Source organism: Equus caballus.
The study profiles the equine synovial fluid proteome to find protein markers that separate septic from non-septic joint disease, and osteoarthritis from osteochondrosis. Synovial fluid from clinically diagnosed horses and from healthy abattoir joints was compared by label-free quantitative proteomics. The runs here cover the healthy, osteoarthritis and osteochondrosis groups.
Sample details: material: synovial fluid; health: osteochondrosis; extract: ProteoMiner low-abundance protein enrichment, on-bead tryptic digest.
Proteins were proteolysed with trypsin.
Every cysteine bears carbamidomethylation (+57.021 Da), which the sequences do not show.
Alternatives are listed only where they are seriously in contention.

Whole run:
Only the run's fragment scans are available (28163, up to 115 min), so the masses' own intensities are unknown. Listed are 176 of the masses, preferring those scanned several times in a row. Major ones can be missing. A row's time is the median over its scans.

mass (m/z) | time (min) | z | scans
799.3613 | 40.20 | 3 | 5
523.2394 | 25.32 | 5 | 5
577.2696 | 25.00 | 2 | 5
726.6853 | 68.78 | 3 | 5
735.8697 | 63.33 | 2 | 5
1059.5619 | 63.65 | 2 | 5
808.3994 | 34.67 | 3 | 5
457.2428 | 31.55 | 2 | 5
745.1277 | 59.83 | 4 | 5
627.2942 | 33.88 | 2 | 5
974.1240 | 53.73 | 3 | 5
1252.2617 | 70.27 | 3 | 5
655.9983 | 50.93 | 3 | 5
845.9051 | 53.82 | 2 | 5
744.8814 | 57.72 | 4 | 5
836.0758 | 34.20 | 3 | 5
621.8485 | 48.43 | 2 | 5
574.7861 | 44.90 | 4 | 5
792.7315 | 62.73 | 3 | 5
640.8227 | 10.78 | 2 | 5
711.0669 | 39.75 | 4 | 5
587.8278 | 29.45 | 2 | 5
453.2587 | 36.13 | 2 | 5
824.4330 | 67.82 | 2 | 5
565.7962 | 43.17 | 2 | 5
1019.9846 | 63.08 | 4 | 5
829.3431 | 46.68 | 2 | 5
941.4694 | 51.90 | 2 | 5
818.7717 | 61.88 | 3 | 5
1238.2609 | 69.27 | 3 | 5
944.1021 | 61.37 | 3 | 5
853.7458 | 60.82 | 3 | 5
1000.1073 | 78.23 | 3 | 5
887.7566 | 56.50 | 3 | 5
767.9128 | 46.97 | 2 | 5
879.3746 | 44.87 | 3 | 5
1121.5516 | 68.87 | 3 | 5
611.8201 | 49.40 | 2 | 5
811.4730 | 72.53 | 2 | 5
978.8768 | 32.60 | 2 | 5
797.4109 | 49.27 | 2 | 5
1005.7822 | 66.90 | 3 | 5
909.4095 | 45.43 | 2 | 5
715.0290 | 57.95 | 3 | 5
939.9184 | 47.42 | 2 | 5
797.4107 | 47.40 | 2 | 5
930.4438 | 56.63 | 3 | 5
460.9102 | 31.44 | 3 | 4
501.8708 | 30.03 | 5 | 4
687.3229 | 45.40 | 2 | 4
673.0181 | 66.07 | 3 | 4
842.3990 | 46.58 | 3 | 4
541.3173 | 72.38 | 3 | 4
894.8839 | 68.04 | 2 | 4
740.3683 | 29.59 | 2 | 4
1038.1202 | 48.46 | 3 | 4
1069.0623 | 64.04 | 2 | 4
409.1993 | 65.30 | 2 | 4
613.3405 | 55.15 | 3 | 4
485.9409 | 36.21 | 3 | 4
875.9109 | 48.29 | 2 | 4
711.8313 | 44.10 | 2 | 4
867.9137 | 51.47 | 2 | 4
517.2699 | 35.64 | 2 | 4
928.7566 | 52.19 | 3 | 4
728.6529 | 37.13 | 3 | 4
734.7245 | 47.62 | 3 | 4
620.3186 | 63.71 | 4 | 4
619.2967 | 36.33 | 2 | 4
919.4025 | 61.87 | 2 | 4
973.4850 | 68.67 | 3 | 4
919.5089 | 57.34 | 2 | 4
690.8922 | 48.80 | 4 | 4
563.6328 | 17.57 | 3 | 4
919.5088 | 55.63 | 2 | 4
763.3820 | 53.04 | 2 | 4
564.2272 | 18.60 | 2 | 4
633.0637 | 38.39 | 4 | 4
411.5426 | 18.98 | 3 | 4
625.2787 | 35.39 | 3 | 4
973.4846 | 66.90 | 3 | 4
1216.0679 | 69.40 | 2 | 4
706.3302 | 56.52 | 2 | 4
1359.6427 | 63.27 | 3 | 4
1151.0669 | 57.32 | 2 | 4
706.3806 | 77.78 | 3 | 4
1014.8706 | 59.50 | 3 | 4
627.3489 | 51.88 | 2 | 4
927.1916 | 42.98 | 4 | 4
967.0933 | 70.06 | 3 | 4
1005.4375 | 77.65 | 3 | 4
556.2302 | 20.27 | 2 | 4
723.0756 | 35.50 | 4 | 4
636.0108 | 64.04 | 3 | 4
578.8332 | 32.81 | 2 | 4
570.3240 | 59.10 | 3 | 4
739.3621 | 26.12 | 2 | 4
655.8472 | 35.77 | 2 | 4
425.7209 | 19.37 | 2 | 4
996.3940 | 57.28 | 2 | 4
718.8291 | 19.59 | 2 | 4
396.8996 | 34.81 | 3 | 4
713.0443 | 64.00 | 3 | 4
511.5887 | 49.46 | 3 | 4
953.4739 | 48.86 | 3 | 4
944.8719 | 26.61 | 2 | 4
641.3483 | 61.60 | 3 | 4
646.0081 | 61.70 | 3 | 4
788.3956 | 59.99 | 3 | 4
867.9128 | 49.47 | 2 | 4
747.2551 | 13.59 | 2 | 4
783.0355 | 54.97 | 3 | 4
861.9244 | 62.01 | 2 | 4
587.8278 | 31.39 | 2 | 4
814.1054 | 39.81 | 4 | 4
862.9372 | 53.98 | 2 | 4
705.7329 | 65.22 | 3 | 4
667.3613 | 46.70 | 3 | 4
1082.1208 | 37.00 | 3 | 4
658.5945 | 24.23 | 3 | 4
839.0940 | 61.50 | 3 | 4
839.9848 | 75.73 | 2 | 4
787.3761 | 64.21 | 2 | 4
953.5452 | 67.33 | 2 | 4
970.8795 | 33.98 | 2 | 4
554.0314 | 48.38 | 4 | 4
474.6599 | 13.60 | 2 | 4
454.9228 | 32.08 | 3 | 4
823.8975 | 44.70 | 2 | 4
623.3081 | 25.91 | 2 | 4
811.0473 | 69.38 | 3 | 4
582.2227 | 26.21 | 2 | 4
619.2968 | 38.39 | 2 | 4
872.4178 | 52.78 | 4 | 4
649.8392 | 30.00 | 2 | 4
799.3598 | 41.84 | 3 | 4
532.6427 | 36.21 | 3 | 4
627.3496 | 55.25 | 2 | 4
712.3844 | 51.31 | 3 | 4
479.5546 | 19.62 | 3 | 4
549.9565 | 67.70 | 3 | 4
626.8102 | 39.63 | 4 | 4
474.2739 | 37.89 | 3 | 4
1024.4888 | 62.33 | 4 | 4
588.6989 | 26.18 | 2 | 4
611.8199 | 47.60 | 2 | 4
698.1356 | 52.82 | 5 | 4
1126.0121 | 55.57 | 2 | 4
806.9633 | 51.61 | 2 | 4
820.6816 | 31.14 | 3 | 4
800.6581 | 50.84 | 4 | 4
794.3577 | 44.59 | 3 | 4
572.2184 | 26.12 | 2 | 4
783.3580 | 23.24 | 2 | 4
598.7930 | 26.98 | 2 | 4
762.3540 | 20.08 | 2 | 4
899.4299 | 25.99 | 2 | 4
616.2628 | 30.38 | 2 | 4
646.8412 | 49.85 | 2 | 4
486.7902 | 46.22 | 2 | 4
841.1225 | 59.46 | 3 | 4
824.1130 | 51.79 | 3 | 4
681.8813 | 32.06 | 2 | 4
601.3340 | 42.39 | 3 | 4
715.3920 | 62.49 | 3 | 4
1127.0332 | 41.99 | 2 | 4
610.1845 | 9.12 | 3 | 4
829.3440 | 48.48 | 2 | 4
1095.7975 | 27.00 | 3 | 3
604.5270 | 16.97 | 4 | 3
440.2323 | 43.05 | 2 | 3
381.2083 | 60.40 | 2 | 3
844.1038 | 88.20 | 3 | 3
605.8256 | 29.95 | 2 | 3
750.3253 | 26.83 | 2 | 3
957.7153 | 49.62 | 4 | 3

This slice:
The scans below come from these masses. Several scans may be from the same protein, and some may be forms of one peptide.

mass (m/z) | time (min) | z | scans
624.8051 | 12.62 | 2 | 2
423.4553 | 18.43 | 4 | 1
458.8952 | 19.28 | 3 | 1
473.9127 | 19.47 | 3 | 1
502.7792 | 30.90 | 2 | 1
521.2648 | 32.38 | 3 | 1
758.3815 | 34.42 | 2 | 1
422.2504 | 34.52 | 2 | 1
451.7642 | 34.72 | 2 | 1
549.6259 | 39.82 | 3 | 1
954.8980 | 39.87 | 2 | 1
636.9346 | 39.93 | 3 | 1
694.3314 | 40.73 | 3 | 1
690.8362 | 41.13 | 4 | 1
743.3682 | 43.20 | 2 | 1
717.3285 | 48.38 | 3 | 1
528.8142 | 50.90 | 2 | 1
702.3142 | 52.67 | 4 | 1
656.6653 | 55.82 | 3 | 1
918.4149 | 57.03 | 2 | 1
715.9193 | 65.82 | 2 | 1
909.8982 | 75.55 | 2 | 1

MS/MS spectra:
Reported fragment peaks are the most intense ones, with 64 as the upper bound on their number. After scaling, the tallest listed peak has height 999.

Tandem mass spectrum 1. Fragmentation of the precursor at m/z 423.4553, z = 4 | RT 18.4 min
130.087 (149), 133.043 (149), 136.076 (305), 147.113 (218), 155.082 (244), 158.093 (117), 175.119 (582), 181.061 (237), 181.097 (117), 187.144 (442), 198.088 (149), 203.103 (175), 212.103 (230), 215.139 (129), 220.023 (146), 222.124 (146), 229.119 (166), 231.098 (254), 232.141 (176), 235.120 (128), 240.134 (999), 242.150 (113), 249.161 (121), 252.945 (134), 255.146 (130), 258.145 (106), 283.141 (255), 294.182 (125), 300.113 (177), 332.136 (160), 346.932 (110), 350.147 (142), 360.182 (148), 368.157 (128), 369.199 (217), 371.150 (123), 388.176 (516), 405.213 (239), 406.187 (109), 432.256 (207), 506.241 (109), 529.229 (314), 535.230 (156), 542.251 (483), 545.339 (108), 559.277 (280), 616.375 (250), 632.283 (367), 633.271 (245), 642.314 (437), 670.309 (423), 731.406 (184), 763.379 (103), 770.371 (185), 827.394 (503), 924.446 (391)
Candidates, best first:
* CRAPGQPPGGALCHGR: 99%
Source protein: Integrin beta-like protein 1 (ITGBL1, A0A9L0SZM1)
Assigned peaks:
* 133.043 = a1
* 158.093 = y1-NH3
* 175.119 = y1
* 212.103 = internal PGG
* 232.141 = y2
* 242.150 = internal GAL
* 283.141 = internal PGQ
* 300.113 = b2-NH3
* 360.182 = a3
* 369.199 = y3
* 371.150 = b3-NH3
* 388.176 = b3
* 529.229 = y4
* 542.251 = b5
* 642.314 = y5
* 670.309 = b6
* 770.371 = y7
* 827.394 = y8
* 924.446 = y9

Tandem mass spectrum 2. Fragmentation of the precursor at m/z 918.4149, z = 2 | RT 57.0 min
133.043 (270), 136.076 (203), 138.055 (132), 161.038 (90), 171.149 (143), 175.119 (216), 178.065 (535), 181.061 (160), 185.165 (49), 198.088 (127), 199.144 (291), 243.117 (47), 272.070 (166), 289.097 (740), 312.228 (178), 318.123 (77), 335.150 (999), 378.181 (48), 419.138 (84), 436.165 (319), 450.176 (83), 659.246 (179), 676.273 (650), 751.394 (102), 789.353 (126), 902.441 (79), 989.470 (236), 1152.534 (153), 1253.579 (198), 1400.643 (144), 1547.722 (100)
Candidates, best first:
* CQFFTYSLLPEDCR: 90%
Source protein: Kallikrein B1 (KLKB1, A0A9L0S4R5)
Assigned peaks:
* 133.043 = a1
* 136.076 = immonium Y
* 175.119 = y1
* 272.070 = b2-NH3
* 289.097 = b2
* 318.123 = y2-NH3
* 335.150 = y2
* 419.138 = b3-NH3
* 436.165 = b3
* 450.176 = y3
* 659.246 = y5-NH3
* 676.273 = y5
* 789.353 = y6
* 902.441 = y7
* 989.470 = y8
* 1152.534 = y9
* 1253.579 = y10
* 1400.643 = y11
* 1547.722 = y12

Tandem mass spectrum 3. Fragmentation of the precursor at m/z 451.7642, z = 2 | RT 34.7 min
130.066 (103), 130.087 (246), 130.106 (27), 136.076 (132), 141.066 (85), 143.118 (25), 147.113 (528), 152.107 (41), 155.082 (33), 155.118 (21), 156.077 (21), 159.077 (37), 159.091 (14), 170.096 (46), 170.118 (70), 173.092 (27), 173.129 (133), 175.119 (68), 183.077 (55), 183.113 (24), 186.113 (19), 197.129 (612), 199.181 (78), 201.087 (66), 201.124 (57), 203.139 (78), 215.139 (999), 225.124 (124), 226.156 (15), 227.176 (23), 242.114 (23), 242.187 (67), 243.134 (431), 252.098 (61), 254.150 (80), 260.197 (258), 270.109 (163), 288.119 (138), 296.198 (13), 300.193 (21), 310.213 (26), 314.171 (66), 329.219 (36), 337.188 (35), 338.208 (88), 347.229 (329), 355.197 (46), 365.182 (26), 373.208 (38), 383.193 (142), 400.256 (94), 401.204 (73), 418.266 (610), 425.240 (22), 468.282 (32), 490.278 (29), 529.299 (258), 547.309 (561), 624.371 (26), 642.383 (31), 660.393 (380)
Candidates, best first:
* ELLEASLK: 99%
Source protein: Carboxylic ester hydrolase (LOC100050685, A0A9L0SFT5)
Assigned peaks:
* 130.087 = y1-NH3
* 141.066 = internal AS-H2O
* 147.113 = y1
* 159.077 = internal AS
* 173.092 = internal EA-CO
* 183.077 = internal EA-H2O
* 199.181 = internal LL-CO
* 201.087 = internal EA
* 201.124 = y4-NH3++
* 215.139 = a2
* 225.124 = b2-H2O
* 227.176 = internal LL
* 242.187 = y2-H2O
* 243.134 = b2
* 260.197 = y2
* 270.109 = internal EAS-H2O
* 288.119 = internal EAS
* 314.171 = internal LEA
* 329.219 = y3-H2O
* 338.208 = b3-H2O
* 347.229 = y3
* 400.256 = y4-H2O
* 401.204 = internal LEAS
* 418.266 = y4
* 529.299 = y5-H2O
* 547.309 = y5
* 642.383 = y6-H2O
* 660.393 = y6

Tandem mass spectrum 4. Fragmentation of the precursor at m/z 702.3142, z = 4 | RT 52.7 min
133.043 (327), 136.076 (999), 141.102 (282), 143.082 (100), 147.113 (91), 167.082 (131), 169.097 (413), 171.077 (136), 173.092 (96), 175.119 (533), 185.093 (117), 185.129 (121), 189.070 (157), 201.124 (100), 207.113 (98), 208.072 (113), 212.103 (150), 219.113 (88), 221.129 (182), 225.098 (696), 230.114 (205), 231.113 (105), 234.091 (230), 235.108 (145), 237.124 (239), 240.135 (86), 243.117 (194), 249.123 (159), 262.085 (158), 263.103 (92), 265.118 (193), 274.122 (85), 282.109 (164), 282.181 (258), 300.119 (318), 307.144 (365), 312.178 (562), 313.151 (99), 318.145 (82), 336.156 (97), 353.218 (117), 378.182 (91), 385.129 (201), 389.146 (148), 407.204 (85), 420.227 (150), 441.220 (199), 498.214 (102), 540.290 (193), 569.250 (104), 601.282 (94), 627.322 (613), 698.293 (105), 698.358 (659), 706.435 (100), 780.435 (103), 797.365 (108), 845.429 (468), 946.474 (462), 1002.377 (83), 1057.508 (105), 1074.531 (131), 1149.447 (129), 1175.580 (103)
Candidates, best first:
* CTDSIHCQFFTYATQTFASVEHR: 99%
Source protein: Kallikrein B1 (KLKB1, A0A9L0S4R5)
Assigned peaks:
* 133.043 = a1
* 136.076 = immonium Y
* 173.092 = internal AT
* 175.119 = y1
* 201.124 = internal SI
* 207.113 = internal YA-CO
* 212.103 = internal TQ-H2O
* 219.113 = internal FA
* 221.129 = internal FT-CO
* 230.114 = internal TQ
* 231.113 = internal FT-H2O
* 234.091 = a2
* 235.108 = internal YA
* 237.124 = internal TY-CO
* 249.123 = internal FT
* 262.085 = b2
* 265.118 = internal TY
* 312.178 = y2
* 318.145 = internal TYA-H2O
* 336.156 = internal TYA
* 441.220 = y3
* 498.214 = internal SIHC
* 540.290 = y4
* 627.322 = y5
* 698.358 = y6
* 845.429 = y7
* 946.474 = y8
* 1002.377 = b8
* 1057.508 = y9-NH3
* 1074.531 = y9
* 1149.447 = b9
* 1175.580 = y10

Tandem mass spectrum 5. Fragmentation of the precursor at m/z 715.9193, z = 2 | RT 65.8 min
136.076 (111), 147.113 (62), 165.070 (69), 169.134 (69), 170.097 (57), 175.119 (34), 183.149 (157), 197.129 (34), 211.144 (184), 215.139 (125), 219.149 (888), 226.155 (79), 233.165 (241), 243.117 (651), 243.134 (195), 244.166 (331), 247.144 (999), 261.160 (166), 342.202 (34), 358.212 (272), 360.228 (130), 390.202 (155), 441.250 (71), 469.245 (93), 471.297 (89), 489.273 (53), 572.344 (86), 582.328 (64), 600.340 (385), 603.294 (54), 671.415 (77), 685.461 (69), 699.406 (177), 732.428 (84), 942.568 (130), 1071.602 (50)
Candidates, best first:
* VFLEPLFLEVPK: 99%
Source protein: Cathepsin V (CTSV, A0A3Q2H4E7)
Assigned peaks:
* 147.113 = y1
* 169.134 = internal VP-CO
* 183.149 = internal PL-CO
* 197.129 = internal VP
* 211.144 = internal PL
* 215.139 = internal LE-CO
* 219.149 = a2
* 226.155 = y2-H2O
* 233.165 = internal FL-CO
* 243.134 = internal LE
* 244.166 = y2
* 247.144 = b2
* 261.160 = internal FL
* 342.202 = internal LEV
* 358.212 = internal PLF
* 360.228 = b3
* 390.202 = internal FLE
* 471.297 = internal PLFL
* 489.273 = b4
* 600.340 = internal PLFLE
* 671.415 = a6
* 699.406 = b6
* 732.428 = y6
* 942.568 = y8
* 1071.602 = y9

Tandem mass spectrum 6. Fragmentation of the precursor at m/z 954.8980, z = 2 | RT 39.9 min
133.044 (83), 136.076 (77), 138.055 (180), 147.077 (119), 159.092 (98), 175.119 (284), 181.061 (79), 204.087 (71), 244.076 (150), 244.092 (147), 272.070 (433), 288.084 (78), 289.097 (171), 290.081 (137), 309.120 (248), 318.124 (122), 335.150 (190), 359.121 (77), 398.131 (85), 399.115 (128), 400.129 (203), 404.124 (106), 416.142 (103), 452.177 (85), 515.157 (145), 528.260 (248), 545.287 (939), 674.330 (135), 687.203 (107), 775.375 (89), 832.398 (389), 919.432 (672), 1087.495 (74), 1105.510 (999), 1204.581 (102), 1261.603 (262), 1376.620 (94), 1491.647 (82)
Candidates, best first:
* ECQDDGVWSGTEPICR: 99%
Source protein: C3/C5 convertase (C2, A0A3Q2HC43)
Assigned peaks:
* 133.044 = immonium C(cam)
* 159.092 = immonium W
* 175.119 = y1
* 244.092 = internal QD
* 272.070 = b2-H2O
* 288.084 = internal DDG
* 289.097 = internal CQ
* 290.081 = b2
* 318.124 = y2-NH3
* 335.150 = y2
* 359.121 = internal QDD
* 400.129 = b3-H2O
* 404.124 = internal CQD
* 416.142 = internal QDDG
* 515.157 = b4-H2O
* 528.260 = y4-NH3
* 545.287 = y4
* 674.330 = y5
* 687.203 = b6-H2O
* 775.375 = y6
* 832.398 = y7
* 919.432 = y8
* 1087.495 = y9-H2O
* 1105.510 = y9
* 1204.581 = y10
* 1261.603 = y11
* 1376.620 = y12
* 1491.647 = y13

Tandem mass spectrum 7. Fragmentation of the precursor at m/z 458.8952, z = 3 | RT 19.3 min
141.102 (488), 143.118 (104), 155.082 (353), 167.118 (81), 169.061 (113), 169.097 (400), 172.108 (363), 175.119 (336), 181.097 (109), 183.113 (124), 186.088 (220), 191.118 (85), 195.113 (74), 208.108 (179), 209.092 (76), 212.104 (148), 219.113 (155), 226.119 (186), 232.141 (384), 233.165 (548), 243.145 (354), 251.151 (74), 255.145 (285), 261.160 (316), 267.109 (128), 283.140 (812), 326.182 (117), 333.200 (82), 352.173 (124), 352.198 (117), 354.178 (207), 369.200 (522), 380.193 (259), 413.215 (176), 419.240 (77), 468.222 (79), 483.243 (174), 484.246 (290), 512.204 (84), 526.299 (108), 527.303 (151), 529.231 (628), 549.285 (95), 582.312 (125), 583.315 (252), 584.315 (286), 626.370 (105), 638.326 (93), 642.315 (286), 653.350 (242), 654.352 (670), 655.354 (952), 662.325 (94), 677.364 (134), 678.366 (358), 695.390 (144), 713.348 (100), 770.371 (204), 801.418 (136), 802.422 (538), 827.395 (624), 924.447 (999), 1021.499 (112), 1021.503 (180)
Against scan 1, the neutral mass is about 316.13 Da lighter. Recurring here: that scan's y1, y2, y3, y4, y5, y7, y8 and y9. Moved by the same mass: scan 1's b5 to 226.119 (b3 here), b6 to 354.178 (b4 here).
Candidates, best first:
* APGQPPGGALCHGR: 99%
Source protein: Integrin beta-like protein 1 (ITGBL1, A0A9L0SZM1)
Assigned peaks:
* 141.102 = a2
* 169.097 = b2
* 175.119 = y1
* 186.088 = internal GGA
* 208.108 = b3-H2O
* 212.104 = internal PGG
* 226.119 = b3
* 232.141 = y2
* 283.140 = internal PGQ
* 326.182 = a4
* 352.173 = y3-NH3
* 354.178 = b4
* 369.200 = y3
* 380.193 = internal PGQP
* 512.204 = y4-NH3
* 529.231 = y4
* 642.315 = y5
* 662.325 = b8
* 713.348 = y6
* 770.371 = y7
* 827.395 = y8
* 924.447 = y9
* 1021.499 = y10

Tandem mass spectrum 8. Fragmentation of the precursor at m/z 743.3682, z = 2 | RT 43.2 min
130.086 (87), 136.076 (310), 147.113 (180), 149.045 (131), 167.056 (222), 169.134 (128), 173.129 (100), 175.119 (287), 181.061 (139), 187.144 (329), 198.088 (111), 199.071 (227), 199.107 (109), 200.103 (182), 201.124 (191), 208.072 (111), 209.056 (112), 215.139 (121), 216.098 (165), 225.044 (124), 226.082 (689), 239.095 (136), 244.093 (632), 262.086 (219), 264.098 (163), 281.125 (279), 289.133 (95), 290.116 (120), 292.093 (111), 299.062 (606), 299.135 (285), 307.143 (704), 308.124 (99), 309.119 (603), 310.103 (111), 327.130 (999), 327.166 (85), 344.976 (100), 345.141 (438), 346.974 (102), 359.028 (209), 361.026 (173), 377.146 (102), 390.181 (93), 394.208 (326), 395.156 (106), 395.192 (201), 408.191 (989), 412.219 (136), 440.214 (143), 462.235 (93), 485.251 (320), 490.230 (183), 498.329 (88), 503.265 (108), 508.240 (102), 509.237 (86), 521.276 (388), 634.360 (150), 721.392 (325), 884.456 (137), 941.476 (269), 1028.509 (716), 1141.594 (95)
Candidates, best first:
* ENTISGYSLLTCK: 99%
Source protein: Kallikrein B1 (KLKB1, A0A9L0S4R5)
Assigned peaks:
* 130.086 = y1-NH3
* 136.076 = immonium Y
* 147.113 = y1
* 173.129 = internal IS-CO
* 187.144 = internal TI-CO
* 201.124 = internal IS
* 215.139 = internal TI
* 216.098 = a2
* 226.082 = b2-H2O
* 244.093 = b2
* 262.086 = internal TC
* 289.133 = y2-H2O
* 290.116 = y2-NH3
* 307.143 = y2
* 308.124 = internal SGY
* 327.130 = b3-H2O
* 345.141 = b3
* 390.181 = y3-H2O
* 395.156 = internal SGYS
* 408.191 = y3
* 440.214 = b4-H2O
* 462.235 = y8-H2O++
* 503.265 = y4-H2O
* 521.276 = y4
* 634.360 = y5
* 721.392 = y6
* 884.456 = y7
* 941.476 = y8
* 1028.509 = y9
* 1141.594 = y10

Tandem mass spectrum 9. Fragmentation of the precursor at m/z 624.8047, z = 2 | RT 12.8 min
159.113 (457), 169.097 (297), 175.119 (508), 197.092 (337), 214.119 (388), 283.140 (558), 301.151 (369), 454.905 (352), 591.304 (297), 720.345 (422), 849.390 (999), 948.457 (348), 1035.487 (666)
Candidates, best first:
* VNSVEECQKR: 99%
Source protein: Kallikrein B1 (KLKB1, A0A9L0S4R5)
Assigned peaks:
* 175.119 = y1
* 197.092 = b2-NH3
* 214.119 = b2
* 283.140 = b3-H2O
* 301.151 = b3
* 591.304 = y4
* 720.345 = y5
* 849.390 = y6
* 948.457 = y7
* 1035.487 = y8

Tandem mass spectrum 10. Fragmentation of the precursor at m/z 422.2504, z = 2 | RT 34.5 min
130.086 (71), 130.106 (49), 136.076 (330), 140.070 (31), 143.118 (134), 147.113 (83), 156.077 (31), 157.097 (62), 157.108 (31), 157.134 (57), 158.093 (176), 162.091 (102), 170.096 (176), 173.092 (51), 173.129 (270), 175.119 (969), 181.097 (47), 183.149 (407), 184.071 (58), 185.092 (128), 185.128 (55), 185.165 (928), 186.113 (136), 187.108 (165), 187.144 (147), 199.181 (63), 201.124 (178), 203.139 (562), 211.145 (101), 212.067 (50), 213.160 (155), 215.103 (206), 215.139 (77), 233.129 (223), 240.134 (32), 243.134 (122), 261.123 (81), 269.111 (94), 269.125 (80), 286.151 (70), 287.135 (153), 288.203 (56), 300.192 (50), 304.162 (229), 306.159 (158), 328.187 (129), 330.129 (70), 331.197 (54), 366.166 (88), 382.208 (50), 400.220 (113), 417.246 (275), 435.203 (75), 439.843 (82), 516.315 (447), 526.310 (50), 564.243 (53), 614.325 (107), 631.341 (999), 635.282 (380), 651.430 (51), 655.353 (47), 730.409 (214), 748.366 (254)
Candidates, best first:
* LVDVLER: 99%
Source protein: Beta-1,4-N-acetyl-galactosaminyltransferase 1 (B4GALNT1, A0A3Q2GXU4)
Assigned peaks:
* 157.108 = y1-H2O
* 158.093 = y1-NH3
* 175.119 = y1
* 185.165 = a2
* 187.108 = internal VD-CO
* 213.160 = b2
* 215.103 = internal VD
* 215.139 = internal LE-CO
* 243.134 = internal LE
* 286.151 = y2-H2O
* 287.135 = y2-NH3
* 300.192 = a3
* 304.162 = y2
* 328.187 = b3
* 400.220 = y3-NH3
* 417.246 = y3
* 516.315 = y4
* 631.341 = y5
* 730.409 = y6

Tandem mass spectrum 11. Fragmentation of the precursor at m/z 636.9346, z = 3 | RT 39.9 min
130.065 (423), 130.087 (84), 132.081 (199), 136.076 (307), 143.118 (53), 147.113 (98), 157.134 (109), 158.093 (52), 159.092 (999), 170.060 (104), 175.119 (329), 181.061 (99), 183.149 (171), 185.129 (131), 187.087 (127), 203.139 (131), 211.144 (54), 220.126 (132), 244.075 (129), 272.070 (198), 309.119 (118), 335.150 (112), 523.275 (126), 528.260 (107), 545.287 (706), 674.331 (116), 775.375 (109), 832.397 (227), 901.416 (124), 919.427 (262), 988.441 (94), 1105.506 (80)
The same neutral mass as scan 6, in a different charge state and at about the same time. Recurring here: scan 6's y1, y2, y4, y5, y6, y7, y8 and y9.
Candidates, best first:
* ECQDDGVWSGTEPICR: 99%
Source protein: C3/C5 convertase (C2, A0A3Q2HC43)
Assigned peaks:
* 158.093 = y1-NH3
* 159.092 = immonium W
* 175.119 = y1
* 183.149 = internal PI-CO
* 211.144 = internal PI
* 272.070 = b2-H2O
* 335.150 = y2
* 528.260 = y4-NH3
* 545.287 = y4
* 674.331 = y5
* 775.375 = y6
* 832.397 = y7
* 901.416 = y8-H2O
* 919.427 = y8
* 1105.506 = y9

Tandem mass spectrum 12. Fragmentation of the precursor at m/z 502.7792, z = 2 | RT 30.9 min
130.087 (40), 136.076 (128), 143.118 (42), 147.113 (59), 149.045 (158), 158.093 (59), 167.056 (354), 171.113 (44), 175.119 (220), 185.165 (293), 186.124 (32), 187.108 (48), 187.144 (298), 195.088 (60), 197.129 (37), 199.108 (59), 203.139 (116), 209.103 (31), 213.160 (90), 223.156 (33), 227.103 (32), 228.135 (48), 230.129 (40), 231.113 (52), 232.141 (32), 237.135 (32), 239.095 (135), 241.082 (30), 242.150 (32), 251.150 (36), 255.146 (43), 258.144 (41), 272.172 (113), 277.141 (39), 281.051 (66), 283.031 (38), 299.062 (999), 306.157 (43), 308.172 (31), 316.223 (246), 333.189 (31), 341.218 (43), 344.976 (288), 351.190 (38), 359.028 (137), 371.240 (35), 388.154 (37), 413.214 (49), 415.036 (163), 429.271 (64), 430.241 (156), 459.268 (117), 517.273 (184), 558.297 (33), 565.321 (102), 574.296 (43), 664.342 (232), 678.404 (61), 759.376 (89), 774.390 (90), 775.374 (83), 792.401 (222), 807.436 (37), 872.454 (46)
Candidates, best first:
* IVQFSPTGR: 99%
Source protein: Precursor peptide (Q28390)
Assigned peaks:
* 158.093 = y1-NH3
* 175.119 = y1
* 185.165 = a2
* 213.160 = b2
* 232.141 = y2
* 333.189 = y3
* 341.218 = b3
* 413.214 = y4-NH3
* 430.241 = y4
* 517.273 = y5
* 558.297 = b5-NH3
* 664.342 = y6
* 774.390 = y7-H2O
* 775.374 = y7-NH3
* 792.401 = y7
Likely co-fragmented peptide: HRPRPYPPNVNEEIQIGHVPR, 5+, precursor 501.87. Ions: y2 272.172, y3 371.240, y5 565.321, y6 678.404, b6 807.436

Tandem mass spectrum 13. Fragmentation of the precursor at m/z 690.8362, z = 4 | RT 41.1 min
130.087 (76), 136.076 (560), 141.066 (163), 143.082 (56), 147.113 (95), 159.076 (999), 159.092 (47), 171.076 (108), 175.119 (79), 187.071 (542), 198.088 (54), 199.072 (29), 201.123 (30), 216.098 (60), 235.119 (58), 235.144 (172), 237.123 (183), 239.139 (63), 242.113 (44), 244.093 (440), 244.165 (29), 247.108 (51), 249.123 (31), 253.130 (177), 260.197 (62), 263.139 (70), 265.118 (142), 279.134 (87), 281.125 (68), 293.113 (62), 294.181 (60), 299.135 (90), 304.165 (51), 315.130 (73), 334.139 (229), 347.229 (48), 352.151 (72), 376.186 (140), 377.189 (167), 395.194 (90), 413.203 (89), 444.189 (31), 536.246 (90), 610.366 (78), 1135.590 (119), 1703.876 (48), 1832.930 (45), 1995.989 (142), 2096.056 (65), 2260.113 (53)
Candidates, best first:
* DAGASTYVYEFQHRPSFSSVMRPK: 90%
Source protein: Carboxylic ester hydrolase (LOC100050685, A0A9L0SFT5)
Assigned peaks:
* 130.087 = y1-NH3
* 136.076 = immonium Y
* 147.113 = y1
* 159.076 = a2
* 187.071 = b2
* 216.098 = a3
* 235.144 = internal YV-CO
* 237.123 = internal TY-CO
* 244.093 = b3
* 244.165 = y2
* 247.108 = internal TY-H2O
* 263.139 = internal YV
* 265.118 = internal TY
* 293.113 = internal YE
* 315.130 = b4
* 334.139 = internal STY-H2O
* 352.151 = internal STY
* 1135.590 = y10
* 1703.876 = y14
* 1832.930 = y15
* 1995.989 = y16

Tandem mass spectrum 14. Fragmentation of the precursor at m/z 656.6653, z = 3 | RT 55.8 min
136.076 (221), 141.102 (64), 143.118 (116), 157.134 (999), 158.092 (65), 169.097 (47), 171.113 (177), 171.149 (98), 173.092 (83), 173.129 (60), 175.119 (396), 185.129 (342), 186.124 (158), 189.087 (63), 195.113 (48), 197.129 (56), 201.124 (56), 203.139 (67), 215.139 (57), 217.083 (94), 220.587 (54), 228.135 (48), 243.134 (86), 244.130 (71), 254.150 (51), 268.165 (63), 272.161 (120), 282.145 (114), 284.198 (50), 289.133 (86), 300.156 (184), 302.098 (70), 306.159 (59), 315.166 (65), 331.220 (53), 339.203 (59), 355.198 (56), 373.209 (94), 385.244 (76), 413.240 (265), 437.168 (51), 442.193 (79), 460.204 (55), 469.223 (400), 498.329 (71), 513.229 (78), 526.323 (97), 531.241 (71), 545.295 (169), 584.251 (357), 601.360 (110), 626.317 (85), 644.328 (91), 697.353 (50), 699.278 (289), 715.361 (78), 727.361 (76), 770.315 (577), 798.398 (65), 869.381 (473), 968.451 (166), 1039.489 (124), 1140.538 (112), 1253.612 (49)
Candidates, best first:
* AISESGVALTAVVADDYMR: 99%
Source protein: Carboxylic ester hydrolase (LOC100050685, A0A9L0SFT5)
Assigned peaks:
* 136.076 = immonium Y
* 143.118 = internal VA-CO
* 157.134 = a2
* 158.092 = y1-NH3
* 171.113 = internal VA
* 173.092 = internal TA
* 173.129 = internal IS-CO
* 175.119 = y1
* 185.129 = b2
* 189.087 = internal SE-CO
* 197.129 = internal LT-H2O
* 201.124 = internal IS
* 215.139 = internal LT
* 217.083 = internal SE
* 228.135 = internal GVA
* 244.130 = internal SGV
* 254.150 = b3-H2O
* 272.161 = b3
* 284.198 = internal VAL
* 289.133 = y2-NH3
* 302.098 = internal ADD
* 306.159 = y2
* 315.166 = internal SGVA
* 385.244 = internal VALT
* 469.223 = y3
* 584.251 = y4
* 626.317 = b7-H2O
* 644.328 = b7
* 697.353 = b8-H2O
* 699.278 = y5
* 715.361 = b8
* 770.315 = y6
* 869.381 = y7
* 968.451 = y8
* 1039.489 = y9
* 1140.538 = y10
* 1253.612 = y11

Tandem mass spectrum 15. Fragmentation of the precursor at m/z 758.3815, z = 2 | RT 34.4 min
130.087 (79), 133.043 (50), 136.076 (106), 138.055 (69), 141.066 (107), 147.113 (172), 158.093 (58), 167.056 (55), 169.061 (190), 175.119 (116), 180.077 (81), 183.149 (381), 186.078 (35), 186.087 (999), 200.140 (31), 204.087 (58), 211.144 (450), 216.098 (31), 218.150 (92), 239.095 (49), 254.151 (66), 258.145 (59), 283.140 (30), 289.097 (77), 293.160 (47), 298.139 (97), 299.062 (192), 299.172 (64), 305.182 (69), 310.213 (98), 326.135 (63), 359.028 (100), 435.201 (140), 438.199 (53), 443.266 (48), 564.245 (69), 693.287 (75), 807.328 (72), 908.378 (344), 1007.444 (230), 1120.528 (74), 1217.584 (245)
Candidates, best first:
* ANLPLVTNEECQK: 99%
Source protein: Kallikrein B1 (KLKB1, A0A9L0S4R5)
Assigned peaks:
* 130.087 = y1-NH3
* 133.043 = immonium C(cam)
* 147.113 = y1
* 158.093 = a2
* 169.061 = b2-NH3
* 183.149 = internal LP-CO
* 186.087 = b2
* 211.144 = internal LP
* 216.098 = internal TN
* 258.145 = y2-NH3
* 289.097 = internal CQ
* 299.172 = b3
* 310.213 = internal PLV
* 435.201 = y3
* 564.245 = y4
* 693.287 = y5
* 807.328 = y6
* 908.378 = y7
* 1007.444 = y8
* 1120.528 = y9
* 1217.584 = y10

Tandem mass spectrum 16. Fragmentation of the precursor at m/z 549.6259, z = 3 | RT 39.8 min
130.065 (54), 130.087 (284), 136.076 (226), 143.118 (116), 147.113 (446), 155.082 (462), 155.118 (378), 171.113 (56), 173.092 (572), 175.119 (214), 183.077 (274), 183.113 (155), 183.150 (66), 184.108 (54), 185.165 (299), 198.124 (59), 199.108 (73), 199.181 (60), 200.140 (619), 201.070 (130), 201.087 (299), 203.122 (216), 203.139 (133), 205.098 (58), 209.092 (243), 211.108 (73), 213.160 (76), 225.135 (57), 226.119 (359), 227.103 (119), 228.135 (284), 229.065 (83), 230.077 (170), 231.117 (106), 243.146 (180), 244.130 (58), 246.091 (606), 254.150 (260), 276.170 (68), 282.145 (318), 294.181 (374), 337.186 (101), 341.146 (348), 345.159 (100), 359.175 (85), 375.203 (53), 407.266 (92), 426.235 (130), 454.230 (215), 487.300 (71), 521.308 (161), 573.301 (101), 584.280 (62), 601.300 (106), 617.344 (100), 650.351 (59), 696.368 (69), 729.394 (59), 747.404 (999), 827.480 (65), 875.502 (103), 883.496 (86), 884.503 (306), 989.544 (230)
Candidates, best first:
* EAVMNINKPENLFK: 99%
Source protein: Vitamin K-dependent protein S (PROS1, A0A3Q2HAN3)
Assigned peaks:
* 130.087 = y1-NH3
* 147.113 = y1
* 173.092 = a2
* 183.077 = b2-H2O
* 201.087 = b2
* 276.170 = y2-H2O
* 282.145 = b3-H2O
* 294.181 = y2
* 341.146 = internal PEN
* 345.159 = internal VMN
* 359.175 = internal MNI
* 375.203 = internal NLF
* 407.266 = y3
* 454.230 = internal PENL
* 521.308 = y4
* 601.300 = internal PENLF
* 650.351 = y5
* 729.394 = y6-H2O
* 747.404 = y6
* 875.502 = y7
* 989.544 = y8

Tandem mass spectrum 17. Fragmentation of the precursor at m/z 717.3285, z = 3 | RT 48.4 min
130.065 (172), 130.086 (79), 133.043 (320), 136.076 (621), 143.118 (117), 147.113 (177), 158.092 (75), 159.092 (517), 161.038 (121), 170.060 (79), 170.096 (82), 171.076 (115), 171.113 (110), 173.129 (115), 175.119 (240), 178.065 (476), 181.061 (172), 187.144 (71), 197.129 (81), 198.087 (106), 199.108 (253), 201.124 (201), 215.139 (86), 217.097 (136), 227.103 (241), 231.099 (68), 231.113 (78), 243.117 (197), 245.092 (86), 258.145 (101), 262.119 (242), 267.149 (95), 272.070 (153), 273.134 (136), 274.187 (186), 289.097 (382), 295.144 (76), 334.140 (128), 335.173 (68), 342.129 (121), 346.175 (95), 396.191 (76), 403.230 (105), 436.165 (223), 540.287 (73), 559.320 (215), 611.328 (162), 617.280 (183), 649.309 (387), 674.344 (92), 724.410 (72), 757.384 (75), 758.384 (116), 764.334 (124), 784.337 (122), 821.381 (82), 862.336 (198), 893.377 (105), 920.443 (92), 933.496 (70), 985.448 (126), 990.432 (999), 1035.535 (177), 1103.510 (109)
Relative to scan 2, the neutral mass is about 314.15 Da heavier. The peaks in common include scan 2's b2 and b3. Moved by the same mass: scan 2's y2 to 649.309 (y5 here), y3 to 764.334 (y6 here), y5 to 990.432 (y8 here), y6 to 1103.510 (y9 here).
Candidates, best first:
* CQFFTYSLLPEDCRGEK: 99%
Source protein: Kallikrein B1 (KLKB1, A0A9L0S4R5)
Assigned peaks:
* 130.086 = y1-NH3
* 133.043 = a1
* 136.076 = immonium Y
* 147.113 = y1
* 258.145 = y2-H2O
* 272.070 = b2-NH3
* 289.097 = b2
* 342.129 = internal PED
* 396.191 = internal FFT
* 436.165 = b3
* 649.309 = y5
* 764.334 = y6
* 893.377 = y7
* 990.432 = y8
* 1103.510 = y9
Likely co-fragmented peptide: NWRDPDQTEGLGLAYLSSHIAHVER, 4+, precursor 716.86. Ions: y1 175.119, y3 403.230, y4 540.287, y5 611.328, y6 724.410, b6 784.337, y9 1035.535

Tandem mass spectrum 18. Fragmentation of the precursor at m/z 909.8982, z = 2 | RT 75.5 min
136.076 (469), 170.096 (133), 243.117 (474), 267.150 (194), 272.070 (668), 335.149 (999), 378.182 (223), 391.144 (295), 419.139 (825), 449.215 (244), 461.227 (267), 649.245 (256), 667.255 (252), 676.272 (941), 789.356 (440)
Candidates, best first:
* CQ(-17.03)FFTYSLLPEDCR: 40%
Source protein: Kallikrein B1 (KLKB1, A0A9L0S4R5), if the peptide is right
Assigned peaks:
* 136.076 = immonium Y
* 272.070 = b2
* 335.149 = y2
* 391.144 = a3
* 419.139 = b3
* 649.245 = b5-H2O
* 667.255 = b5
* 676.272 = y5
* 789.356 = y6

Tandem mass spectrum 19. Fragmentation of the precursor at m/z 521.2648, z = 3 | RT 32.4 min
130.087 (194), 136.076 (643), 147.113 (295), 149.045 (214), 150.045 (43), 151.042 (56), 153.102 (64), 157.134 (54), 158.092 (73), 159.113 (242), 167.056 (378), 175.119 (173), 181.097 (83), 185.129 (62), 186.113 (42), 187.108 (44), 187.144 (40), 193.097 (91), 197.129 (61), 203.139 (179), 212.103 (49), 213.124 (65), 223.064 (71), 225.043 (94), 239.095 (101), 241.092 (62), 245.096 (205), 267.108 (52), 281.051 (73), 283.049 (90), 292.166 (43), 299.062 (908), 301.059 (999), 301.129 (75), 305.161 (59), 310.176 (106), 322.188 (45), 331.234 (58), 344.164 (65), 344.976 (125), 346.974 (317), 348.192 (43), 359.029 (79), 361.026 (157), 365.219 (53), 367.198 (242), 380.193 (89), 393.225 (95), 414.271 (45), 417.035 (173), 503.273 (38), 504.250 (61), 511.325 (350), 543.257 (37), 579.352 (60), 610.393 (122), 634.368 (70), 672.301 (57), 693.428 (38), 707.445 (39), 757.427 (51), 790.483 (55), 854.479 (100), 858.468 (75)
Candidates, best first:
* IEHYEQQIQAFR: 99%
Source protein: Complement component C9 (C9, P48770)
Assigned peaks:
* 136.076 = immonium Y
* 158.092 = y1-NH3
* 175.119 = y1
* 305.161 = y2-NH3
* 322.188 = y2
* 380.193 = b3
* 393.225 = y3
* 503.273 = y4-H2O
* 543.257 = b4
* 634.368 = y5
* 672.301 = b5

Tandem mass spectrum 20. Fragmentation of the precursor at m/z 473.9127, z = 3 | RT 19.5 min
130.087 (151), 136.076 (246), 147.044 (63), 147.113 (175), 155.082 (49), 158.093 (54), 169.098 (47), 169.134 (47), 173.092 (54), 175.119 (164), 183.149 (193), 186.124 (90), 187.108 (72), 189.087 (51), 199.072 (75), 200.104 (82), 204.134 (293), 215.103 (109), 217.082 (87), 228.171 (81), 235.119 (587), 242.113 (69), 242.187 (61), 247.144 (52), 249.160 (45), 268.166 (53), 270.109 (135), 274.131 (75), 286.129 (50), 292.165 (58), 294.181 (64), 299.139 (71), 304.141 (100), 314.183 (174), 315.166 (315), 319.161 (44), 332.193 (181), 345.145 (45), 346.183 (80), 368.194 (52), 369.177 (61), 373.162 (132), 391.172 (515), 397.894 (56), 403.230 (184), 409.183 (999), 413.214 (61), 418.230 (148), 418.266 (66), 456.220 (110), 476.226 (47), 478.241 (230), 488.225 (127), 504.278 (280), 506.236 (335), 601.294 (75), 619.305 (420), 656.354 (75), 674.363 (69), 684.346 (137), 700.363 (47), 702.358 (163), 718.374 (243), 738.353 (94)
Candidates, best first:
* HPSSPPVVDTAQGK: 99%
Source protein: Carboxylic ester hydrolase (LOC100050685, A0A9L0SFT5)
Assigned peaks:
* 130.087 = y1-NH3
* 147.113 = y1
* 155.082 = internal TA-H2O
* 173.092 = internal TA
* 186.124 = y2-H2O
* 187.108 = y2-NH3
* 189.087 = internal DT-CO
* 199.072 = internal DT-H2O
* 200.104 = internal AQ
* 204.134 = y2
* 215.103 = internal VD
* 217.082 = internal DT
* 235.119 = b2
* 294.181 = internal PPV
* 304.141 = b3-H2O
* 314.183 = y3-H2O
* 315.166 = y3-NH3
* 332.193 = y3
* 369.177 = internal PSSP
* 391.172 = b4-H2O
* 403.230 = y4
* 409.183 = b4
* 478.241 = a5
* 488.225 = b5-H2O
* 504.278 = y5
* 506.236 = b5
* 601.294 = y6-H2O
* 619.305 = y6
* 674.363 = a7
* 684.346 = b7-H2O
* 700.363 = y7-H2O
* 702.358 = b7
* 718.374 = y7

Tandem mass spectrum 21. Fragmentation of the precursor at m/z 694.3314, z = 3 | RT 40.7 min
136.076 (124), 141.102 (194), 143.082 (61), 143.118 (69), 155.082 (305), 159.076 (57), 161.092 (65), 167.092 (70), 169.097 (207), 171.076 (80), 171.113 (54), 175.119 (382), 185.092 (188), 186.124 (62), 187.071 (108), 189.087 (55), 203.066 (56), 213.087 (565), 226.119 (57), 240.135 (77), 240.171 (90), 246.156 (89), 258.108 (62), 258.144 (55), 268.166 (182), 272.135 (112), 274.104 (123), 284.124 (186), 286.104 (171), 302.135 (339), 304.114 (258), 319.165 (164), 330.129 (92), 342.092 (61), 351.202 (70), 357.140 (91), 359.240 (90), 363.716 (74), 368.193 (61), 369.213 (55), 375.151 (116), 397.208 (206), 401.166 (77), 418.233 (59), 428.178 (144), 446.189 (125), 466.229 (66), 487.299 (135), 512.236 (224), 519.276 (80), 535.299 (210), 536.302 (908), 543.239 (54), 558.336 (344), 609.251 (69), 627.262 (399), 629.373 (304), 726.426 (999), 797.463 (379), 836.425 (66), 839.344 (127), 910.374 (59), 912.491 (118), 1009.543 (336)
Candidates, best first:
* TSDAAPGLEDDPDAPAAQLAR: 99%
Source protein: Proprotein convertase subtilisin/kexin type 1 inhibitor (PCSK1N, A0A3Q2HJY4)
Assigned peaks:
* 141.102 = internal AP-CO
* 143.082 = internal AA
* 143.118 = internal GL-CO
* 155.082 = internal PG
* 159.076 = internal DA-CO
* 161.092 = a2
* 169.097 = internal AP
* 171.076 = b2-H2O
* 171.113 = internal GL
* 175.119 = y1
* 185.092 = internal DP-CO
* 187.071 = internal DA
* 189.087 = b2
* 203.066 = internal SD
* 213.087 = internal DP
* 226.119 = internal APG
* 240.135 = internal AAP
* 246.156 = y2
* 258.108 = internal DAA
* 268.166 = internal PGL
* 274.104 = internal SDA
* 284.124 = internal PDA
* 286.104 = b3-H2O
* 304.114 = b3
* 357.140 = b4-H2O
* 359.240 = y3
* 363.716 = y7++
* 368.193 = internal PAAQ
* 375.151 = b4
* 397.208 = internal PGLE
* 428.178 = b5-H2O
* 446.189 = b5
* 487.299 = y4
* 512.236 = internal PGLED
* 543.239 = b6
* 558.336 = y5
* 627.262 = internal PGLEDD
* 629.373 = y6
* 726.426 = y7
* 797.463 = y8
* 912.491 = y9
* 1009.543 = y10

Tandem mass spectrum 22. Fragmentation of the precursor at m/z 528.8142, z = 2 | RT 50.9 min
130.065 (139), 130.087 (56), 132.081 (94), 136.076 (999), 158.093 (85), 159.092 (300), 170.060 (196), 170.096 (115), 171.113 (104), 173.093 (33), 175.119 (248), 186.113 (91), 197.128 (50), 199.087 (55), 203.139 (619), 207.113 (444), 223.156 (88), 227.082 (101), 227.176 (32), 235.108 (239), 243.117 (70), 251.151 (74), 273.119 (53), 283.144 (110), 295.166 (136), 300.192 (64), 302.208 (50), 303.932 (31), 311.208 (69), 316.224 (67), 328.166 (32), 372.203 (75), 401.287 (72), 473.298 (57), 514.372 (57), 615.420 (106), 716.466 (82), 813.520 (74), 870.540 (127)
Candidates, best first:
* WGPTTLLLR: 99%
Source protein: Alpha-mannosidase (MAN2B1, A0A3Q2L4I6)
Assigned peaks:
* 158.093 = y1-NH3
* 159.092 = immonium W
* 175.119 = y1
* 401.287 = y3
* 514.372 = y4
* 615.420 = y5
* 716.466 = y6
* 813.520 = y7
* 870.540 = y8

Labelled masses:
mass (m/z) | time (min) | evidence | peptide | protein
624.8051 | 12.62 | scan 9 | VNSVEECQKR | KLKB1
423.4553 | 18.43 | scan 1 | CRAPGQPPGGALCHGR | ITGBL1
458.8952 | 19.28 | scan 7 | APGQPPGGALCHGR | ITGBL1
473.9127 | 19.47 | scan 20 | HPSSPPVVDTAQGK | Carboxylic ester hydrolase (A0A9L0SFT5)
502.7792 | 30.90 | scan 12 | IVQFSPTGR | Precursor peptide (Q28390)
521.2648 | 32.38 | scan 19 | IEHYEQQIQAFR | C9
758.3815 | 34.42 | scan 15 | ANLPLVTNEECQK | KLKB1
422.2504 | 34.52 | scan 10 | LVDVLER | B4GALNT1
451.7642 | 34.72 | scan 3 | ELLEASLK | Carboxylic ester hydrolase (A0A9L0SFT5)
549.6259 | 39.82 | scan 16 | EAVMNINKPENLFK | PROS1
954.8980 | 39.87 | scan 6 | ECQDDGVWSGTEPICR | C3/C5 convertase (A0A3Q2HC43)
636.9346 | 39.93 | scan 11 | ECQDDGVWSGTEPICR | C3/C5 convertase (A0A3Q2HC43)
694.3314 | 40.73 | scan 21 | TSDAAPGLEDDPDAPAAQLAR | PCSK1N
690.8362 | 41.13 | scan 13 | DAGASTYVYEFQHRPSFSSVMRPK | Carboxylic ester hydrolase (A0A9L0SFT5)
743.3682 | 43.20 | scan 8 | ENTISGYSLLTCK | KLKB1
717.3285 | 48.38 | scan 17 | CQFFTYSLLPEDCRGEK | KLKB1
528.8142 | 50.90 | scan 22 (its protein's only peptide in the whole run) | WGPTTLLLR | MAN2B1 (rests on one peptide)
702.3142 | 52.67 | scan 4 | CTDSIHCQFFTYATQTFASVEHR | KLKB1
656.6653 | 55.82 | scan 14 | AISESGVALTAVVADDYMR | Carboxylic ester hydrolase (A0A9L0SFT5)
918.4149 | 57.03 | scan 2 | CQFFTYSLLPEDCR | KLKB1
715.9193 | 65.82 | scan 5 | VFLEPLFLEVPK | CTSV
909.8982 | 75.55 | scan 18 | CQ(-17.03)FFTYSLLPEDCR (only a guess) | KLKB1, if the peptide is right

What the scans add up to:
- Scans 1 and 7: 2 peptides of Integrin beta-like protein 1 (ITGBL1, A0A9L0SZM1). These scans cover residues 51-66 of its 494 residues.
- Scans 2, 4, 8, 9, 15 and 17: 6 peptides of Kallikrein B1 (KLKB1, A0A9L0S4R5). These scans cover residues 131-163, 273-285, 328-344 and 538-550 of its 637 residues. Scan 18 may belong here too.
- Scans 3, 13, 14 and 20: 4 peptides of Carboxylic ester hydrolase (LOC100050685, A0A9L0SFT5). These scans cover residues 20-33, 244-262, 293-300 and 425-448 of its 550 residues.